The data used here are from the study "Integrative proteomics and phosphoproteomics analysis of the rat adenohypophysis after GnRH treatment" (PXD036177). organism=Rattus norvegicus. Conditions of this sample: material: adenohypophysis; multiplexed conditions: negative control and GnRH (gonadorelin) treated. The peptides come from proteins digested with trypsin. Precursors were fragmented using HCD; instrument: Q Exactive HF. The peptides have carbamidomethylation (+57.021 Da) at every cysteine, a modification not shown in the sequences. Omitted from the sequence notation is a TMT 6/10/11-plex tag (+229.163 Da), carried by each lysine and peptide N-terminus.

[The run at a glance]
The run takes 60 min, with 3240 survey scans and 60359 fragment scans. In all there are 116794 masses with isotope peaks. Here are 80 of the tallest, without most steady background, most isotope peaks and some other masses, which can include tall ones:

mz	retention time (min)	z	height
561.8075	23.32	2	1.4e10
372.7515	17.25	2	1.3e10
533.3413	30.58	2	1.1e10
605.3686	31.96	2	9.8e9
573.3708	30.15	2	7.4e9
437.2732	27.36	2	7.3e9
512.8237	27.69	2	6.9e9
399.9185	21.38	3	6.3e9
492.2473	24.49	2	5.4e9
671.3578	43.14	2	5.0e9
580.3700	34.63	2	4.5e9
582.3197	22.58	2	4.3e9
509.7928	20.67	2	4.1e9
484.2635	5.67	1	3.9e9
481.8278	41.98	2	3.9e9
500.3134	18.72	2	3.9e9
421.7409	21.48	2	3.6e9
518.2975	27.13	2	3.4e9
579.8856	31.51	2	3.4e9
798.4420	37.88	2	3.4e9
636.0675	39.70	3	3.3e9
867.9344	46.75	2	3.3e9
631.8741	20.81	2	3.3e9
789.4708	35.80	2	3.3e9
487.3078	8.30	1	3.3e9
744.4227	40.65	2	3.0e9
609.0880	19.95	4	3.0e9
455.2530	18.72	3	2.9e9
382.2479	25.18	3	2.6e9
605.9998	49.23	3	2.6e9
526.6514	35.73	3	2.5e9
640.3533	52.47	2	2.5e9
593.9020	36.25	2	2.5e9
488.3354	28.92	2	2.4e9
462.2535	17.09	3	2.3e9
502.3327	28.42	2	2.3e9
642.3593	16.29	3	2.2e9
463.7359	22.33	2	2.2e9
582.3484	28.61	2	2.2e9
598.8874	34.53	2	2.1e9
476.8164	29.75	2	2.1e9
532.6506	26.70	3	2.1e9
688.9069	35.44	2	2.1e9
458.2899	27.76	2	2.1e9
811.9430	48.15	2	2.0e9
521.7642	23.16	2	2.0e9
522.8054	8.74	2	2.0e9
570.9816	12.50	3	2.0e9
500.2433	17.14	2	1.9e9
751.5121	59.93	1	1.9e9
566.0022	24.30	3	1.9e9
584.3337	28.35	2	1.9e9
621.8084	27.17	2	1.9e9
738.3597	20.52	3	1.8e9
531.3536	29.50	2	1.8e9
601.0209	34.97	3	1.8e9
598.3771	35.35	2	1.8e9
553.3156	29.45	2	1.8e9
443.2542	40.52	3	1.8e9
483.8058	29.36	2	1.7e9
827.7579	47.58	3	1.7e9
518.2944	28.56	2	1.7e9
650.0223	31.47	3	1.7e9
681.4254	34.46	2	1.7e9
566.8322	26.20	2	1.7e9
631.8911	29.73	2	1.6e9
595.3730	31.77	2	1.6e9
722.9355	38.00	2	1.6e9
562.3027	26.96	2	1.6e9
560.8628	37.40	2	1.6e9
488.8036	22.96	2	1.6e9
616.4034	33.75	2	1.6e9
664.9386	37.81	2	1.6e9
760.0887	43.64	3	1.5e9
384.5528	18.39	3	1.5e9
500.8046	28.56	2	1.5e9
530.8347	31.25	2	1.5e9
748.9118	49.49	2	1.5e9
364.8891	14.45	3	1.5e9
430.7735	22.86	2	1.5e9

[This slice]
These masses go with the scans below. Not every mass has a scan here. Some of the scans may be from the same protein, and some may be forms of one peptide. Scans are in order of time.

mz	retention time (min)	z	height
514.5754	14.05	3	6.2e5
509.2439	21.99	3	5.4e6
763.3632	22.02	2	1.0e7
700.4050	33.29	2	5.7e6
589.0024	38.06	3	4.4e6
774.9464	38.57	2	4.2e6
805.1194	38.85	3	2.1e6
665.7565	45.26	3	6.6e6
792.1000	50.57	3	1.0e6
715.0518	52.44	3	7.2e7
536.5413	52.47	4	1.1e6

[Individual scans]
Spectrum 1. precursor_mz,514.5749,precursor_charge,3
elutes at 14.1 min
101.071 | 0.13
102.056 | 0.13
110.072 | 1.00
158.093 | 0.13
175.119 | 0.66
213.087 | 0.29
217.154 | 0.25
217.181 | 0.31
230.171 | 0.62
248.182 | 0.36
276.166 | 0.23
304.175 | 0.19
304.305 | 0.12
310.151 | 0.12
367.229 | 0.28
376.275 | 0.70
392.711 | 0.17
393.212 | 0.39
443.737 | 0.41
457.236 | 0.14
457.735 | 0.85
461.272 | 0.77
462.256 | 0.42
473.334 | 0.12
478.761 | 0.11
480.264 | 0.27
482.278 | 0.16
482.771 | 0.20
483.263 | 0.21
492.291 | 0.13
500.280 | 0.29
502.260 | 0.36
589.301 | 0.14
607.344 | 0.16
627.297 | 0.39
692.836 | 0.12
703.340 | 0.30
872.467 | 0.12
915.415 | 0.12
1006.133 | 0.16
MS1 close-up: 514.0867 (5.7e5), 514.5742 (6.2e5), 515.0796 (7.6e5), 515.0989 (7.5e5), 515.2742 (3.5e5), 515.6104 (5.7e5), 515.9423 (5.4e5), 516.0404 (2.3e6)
First choice: YSM[Oxidation]PDNSPETR - 99%
Protein: Tensin 1 (Tns1, A0A8I6A656)
Peak identities:
ion	m/z
y1	175.119
tag ion	230.171
b2-H2O	462.256
b3	627.297
y4	502.260
y6	703.340
b2	480.264
y2	276.166
y1-NH3	158.093
E immonium	102.056
y8	915.415

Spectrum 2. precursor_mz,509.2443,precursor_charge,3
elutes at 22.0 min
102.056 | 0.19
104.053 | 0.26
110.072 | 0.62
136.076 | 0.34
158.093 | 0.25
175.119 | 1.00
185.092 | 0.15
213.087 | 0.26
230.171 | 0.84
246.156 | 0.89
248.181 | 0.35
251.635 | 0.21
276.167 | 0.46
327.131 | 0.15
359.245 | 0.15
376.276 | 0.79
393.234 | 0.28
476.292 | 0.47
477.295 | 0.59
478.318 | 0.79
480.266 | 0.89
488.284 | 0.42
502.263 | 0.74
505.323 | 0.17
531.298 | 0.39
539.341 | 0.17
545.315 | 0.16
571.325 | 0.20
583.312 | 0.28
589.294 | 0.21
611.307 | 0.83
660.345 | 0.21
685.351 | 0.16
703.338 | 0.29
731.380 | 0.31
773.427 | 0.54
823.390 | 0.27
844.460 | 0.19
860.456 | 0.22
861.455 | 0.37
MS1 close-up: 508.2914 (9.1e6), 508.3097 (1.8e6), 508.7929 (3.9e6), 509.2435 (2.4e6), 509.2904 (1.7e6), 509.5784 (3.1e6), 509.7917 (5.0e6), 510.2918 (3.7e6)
Relative to scan 1, this peptide measures about 15.99 Da lighter. Recurring here: that scan's b2, y1, y2, y4 and y6. Shifted by that mass: that scan's b3 to 611.307.
First choice: YSMPDNSPETR - 99%
Protein: Tensin 1 (Tns1, A0A8I6A656)
Peak identities:
ion	m/z
y1	175.119
b2	480.266
tag ion	230.171
b3	611.307
y4	502.263
y2	276.167
Y immonium	136.076
y6	703.338
a3	583.312
b1	393.234
b5	823.390
M immonium	104.053
y1-NH3	158.093
y5	589.294
y4²⁺	251.635
E immonium	102.056
int PDN	327.131

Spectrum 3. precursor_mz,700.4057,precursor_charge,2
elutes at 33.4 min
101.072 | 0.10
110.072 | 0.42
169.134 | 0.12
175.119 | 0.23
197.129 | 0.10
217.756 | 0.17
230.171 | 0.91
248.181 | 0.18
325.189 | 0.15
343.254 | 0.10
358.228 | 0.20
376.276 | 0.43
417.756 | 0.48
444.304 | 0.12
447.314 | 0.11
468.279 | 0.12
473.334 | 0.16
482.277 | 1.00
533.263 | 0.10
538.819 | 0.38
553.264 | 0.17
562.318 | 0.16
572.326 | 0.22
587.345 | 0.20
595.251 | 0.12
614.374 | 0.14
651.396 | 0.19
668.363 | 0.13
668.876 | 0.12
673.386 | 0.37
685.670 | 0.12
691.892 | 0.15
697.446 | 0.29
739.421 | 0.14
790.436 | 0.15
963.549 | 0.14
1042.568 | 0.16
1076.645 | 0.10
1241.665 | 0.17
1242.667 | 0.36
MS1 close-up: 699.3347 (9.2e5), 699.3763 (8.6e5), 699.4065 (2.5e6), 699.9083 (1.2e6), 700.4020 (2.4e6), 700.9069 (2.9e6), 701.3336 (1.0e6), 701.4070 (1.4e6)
First choice: QGFVEYAK - 99%
Protein: Large ribosomal subunit protein uL10m (Mrpl10, P0C2C4)
Peak identities:
ion	m/z
tag ion	230.171
y1	376.276
b1	358.228
y7	1042.568
b3	562.318
b5	790.436
parent-NH3²⁺	691.892
y4	739.421
y2	447.314
Q immonium	101.072

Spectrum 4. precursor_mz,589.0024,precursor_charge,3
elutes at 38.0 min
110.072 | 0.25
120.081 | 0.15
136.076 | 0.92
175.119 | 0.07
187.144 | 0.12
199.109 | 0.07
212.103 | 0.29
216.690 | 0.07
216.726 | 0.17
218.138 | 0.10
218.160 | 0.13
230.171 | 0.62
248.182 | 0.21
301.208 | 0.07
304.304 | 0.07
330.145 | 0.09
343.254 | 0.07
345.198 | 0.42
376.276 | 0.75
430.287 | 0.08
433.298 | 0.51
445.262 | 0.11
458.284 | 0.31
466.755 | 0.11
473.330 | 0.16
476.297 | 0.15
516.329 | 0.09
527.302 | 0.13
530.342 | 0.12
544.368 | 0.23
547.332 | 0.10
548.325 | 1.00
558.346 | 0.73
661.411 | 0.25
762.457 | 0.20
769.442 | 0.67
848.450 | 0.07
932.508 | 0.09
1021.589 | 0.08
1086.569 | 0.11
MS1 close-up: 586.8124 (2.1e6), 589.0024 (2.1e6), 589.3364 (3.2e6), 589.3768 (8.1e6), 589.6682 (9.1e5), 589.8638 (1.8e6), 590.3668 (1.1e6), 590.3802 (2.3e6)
First choice: AGSLPNYATIN[Deamidated]GK - 99%
Protein: Tensin 1 (Tns1, A0A8I6A656)
Peak identities:
ion	m/z
y3	548.325
Y immonium	136.076
y1	376.276
b4	558.346
b6	769.442
tag ion	230.171
y2	433.298
int PN	212.103
y4	661.411
y5	762.457
b3	445.262
b7	932.508
b1	301.208

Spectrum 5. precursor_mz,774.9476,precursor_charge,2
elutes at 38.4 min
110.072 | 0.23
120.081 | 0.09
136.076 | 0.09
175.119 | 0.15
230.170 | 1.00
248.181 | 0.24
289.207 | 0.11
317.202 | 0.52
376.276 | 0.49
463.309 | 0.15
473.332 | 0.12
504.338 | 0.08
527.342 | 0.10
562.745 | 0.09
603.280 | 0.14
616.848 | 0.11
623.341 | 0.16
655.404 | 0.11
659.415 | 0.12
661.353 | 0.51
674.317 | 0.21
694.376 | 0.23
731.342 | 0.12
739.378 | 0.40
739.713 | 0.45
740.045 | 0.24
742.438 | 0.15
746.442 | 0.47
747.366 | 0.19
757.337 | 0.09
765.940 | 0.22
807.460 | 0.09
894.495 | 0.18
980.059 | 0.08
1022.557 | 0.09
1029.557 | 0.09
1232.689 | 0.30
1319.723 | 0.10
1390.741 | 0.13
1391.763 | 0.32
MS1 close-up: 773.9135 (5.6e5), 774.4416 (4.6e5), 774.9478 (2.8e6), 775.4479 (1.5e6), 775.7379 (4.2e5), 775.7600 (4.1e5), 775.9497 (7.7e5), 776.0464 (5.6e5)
First choice: SPLQSLACSK - 99%
Protein: Tensin 1 (Tns1, A0A8I6A656)
Peak identities:
ion	m/z
tag ion	230.170
b1	317.202
y1	376.276
y9	1232.689
y4	694.376
parent-H2O²⁺	765.940
y6	894.495
y3	623.341
b5	742.438
y2	463.309
y9²⁺	616.848
a1	289.207
b4	655.404
b3	527.342
y7	1022.557
y5	807.460

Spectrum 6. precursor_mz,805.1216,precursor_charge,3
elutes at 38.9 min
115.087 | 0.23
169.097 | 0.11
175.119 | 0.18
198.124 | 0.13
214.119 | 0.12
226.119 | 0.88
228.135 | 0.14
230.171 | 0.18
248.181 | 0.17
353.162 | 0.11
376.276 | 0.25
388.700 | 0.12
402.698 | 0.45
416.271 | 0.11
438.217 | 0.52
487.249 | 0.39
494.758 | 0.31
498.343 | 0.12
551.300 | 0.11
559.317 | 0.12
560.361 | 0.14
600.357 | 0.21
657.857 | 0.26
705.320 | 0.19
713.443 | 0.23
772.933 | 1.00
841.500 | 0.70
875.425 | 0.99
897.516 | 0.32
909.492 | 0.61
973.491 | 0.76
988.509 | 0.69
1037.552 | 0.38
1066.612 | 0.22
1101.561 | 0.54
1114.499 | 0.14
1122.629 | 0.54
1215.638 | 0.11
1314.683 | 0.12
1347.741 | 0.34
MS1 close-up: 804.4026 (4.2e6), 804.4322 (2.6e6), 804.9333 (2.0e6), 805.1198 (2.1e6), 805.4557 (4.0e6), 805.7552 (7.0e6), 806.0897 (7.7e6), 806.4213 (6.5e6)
First choice: VSPSIQPQPQPQPQPISLSR - 90%
Protein: Tensin 1 (Tns1, A0A8I6A656)
Peak identities:
ion	m/z
b6	841.500
y10	1122.629
y12	1347.741
y8	897.516
b5	713.443
b8	1066.612
b4	600.357
y1	175.119
tag ion	230.171
b2	416.271
Another precursor seems to contribute: SNCNVAIINVGAPAAGM[Oxidation]NAAVR [z=3] - b4 705.320, b6 875.425, y10 973.491, b7 988.509, b9 1215.638

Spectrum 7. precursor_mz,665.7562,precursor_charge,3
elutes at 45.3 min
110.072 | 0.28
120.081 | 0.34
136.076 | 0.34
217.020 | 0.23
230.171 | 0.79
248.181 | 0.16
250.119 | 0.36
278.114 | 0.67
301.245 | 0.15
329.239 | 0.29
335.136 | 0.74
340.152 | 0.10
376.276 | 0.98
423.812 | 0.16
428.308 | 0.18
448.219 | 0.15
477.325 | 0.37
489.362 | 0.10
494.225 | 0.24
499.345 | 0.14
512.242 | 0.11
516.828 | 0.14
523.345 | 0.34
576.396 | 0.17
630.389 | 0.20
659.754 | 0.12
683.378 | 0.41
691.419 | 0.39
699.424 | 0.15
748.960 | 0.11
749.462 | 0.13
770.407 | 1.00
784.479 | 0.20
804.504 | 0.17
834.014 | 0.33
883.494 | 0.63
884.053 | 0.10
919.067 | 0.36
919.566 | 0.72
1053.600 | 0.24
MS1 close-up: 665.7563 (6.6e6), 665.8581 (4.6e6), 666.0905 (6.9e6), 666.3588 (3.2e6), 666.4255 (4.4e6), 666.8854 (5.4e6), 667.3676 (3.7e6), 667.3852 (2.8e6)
First choice: VVAFSSVTELKK - 90%
Protein: ATP-dependent 6-phosphofructokinase, liver type (Pfkl, P30835)
Peak identities:
ion	m/z
y1	376.276
tag ion	230.171
F immonium	120.081
y11²⁺	834.014
b1	329.239
y10²⁺	784.479
b2	428.308
y3²⁺	423.812
a1	301.245
b3	499.345
y9²⁺ M+1	749.462
parent-H2O³⁺	659.754
y9²⁺	748.960

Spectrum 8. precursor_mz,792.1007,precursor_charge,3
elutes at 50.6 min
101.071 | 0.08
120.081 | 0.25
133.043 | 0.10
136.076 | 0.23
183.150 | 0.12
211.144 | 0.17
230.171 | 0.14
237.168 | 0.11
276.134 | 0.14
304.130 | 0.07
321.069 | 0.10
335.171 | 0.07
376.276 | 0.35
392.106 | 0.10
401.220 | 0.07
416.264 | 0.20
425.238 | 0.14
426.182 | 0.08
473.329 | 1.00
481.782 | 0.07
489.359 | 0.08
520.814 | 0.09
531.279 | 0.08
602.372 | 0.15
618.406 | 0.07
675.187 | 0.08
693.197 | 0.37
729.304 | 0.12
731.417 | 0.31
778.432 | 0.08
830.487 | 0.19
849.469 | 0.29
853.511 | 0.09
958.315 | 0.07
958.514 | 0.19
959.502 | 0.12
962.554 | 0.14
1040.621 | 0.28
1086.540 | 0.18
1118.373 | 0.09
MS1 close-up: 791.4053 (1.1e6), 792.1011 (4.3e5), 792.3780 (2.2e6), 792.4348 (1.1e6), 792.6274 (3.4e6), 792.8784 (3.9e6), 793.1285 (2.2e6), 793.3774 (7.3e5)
First choice: SNFSLAILNVGAPAAGMN[Deamidated]AAVR - 80%; something unlisted - 20%
Protein: ATP-dependent 6-phosphofructokinase, liver type (Pfkl, P30835), if the peptide is right
Peak identities:
ion	m/z
b6	849.469
F immonium	120.081
y4	416.264
y12	1086.540
tag ion	230.171
b7	962.554
b5	778.432

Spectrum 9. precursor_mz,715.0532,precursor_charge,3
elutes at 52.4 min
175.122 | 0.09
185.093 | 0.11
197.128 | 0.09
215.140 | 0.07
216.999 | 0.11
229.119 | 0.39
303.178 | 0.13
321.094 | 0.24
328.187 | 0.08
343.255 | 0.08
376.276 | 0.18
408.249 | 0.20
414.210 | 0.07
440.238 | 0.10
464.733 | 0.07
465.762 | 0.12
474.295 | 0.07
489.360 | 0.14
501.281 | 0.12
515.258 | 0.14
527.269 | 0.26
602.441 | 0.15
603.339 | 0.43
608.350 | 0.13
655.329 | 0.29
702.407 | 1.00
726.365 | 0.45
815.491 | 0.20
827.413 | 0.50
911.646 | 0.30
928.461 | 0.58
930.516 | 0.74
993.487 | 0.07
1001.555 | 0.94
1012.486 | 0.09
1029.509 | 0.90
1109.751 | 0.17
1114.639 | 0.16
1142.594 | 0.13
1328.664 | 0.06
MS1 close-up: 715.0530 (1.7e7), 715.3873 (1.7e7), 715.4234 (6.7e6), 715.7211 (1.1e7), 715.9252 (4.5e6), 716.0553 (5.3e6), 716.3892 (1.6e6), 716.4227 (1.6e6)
First choice: IMEVIDAITTTAQSHQR - 99%
Protein: ATP-dependent 6-phosphofructokinase, liver type (Pfkl, P30835)
Peak identities:
ion	m/z
b4	702.407
b7	1001.555
y9	1029.509
b6	930.516
y8	928.461
y7	827.413
y6	726.365
b3	603.339
int EV	229.119
y5	655.329
y4	527.269
b5	815.491
b8	1114.639
y9²⁺	515.258
y2	303.178
y10	1142.594
y3	440.238
y1	175.122
y9-NH3	1012.486
int IT-H2O	197.128
int VID	328.187
b1	343.255
int IT	215.140
y8²⁺	464.733
y7²⁺	414.210
b2	474.295
y12	1328.664

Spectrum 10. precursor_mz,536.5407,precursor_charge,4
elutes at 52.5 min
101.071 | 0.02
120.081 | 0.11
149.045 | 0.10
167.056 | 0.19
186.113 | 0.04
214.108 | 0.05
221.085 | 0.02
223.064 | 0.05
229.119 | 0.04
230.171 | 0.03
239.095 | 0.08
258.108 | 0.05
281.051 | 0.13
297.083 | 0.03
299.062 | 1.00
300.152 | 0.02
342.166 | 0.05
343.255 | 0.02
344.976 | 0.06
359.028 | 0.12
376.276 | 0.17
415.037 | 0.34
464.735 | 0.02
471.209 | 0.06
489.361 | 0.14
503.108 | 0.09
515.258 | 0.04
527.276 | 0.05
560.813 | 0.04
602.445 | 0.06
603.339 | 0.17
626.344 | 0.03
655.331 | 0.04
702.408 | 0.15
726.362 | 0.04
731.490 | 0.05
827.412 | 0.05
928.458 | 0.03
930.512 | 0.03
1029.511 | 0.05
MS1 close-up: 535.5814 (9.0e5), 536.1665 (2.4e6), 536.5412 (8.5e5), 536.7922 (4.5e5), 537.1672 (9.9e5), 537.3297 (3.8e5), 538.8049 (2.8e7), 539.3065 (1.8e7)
Same neutral mass as scan 9, in a different charge state and at about the same time. Recurring here: that scan's y4, y5, y6, y7, y8, y8²⁺, y9 and y9²⁺.
First choice: IMEVIDAITTTAQSHQR - 99%
Protein: ATP-dependent 6-phosphofructokinase, liver type (Pfkl, P30835)
Peak identities:
ion	m/z
b3	603.339
b4	702.408
y7	827.412
y4	527.276
y9	1029.511
y6	726.362
y9²⁺	515.258
y5	655.331
y8	928.458
b6	930.512
tag ion	230.171
b1	343.255
y8²⁺	464.735
Q immonium	101.071

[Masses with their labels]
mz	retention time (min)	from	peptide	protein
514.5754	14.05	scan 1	YSM[Oxidation]PDNSPETR	Tns1
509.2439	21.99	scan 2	YSMPDNSPETR	Tns1
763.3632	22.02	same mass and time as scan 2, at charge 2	YSMPDNSPETR	Tns1
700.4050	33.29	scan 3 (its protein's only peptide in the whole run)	QGFVEYAK	Mrpl10 (rests on one peptide)
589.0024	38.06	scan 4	AGSLPNYATIN[Deamidated]GK	Tns1
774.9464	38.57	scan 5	SPLQSLACSK	Tns1
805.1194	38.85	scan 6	VSPSIQPQPQPQPQPISLSR	Tns1
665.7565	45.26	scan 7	VVAFSSVTELKK	Pfkl
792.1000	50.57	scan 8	SNFSLAILNVGAPAAGMN[Deamidated]AAVR (uncertain)	Pfkl, if the peptide is right
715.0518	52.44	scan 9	IMEVIDAITTTAQSHQR	Pfkl
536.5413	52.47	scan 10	IMEVIDAITTTAQSHQR	Pfkl

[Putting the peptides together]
- Scans 1, 2, 4, 5 and 6: 4 peptides of Tensin 1 (Tns1, A0A8I6A656). These scans cover residues 153-172, 855-864, 1578-1590 and 1621-1631 of its 1916 residues.
- Scans 7, 9 and 10: 2 peptides of ATP-dependent 6-phosphofructokinase, liver type (Pfkl, P30835). These scans cover residues 185-201 and 716-727 of its 780 residues. Scan 8 may belong here too.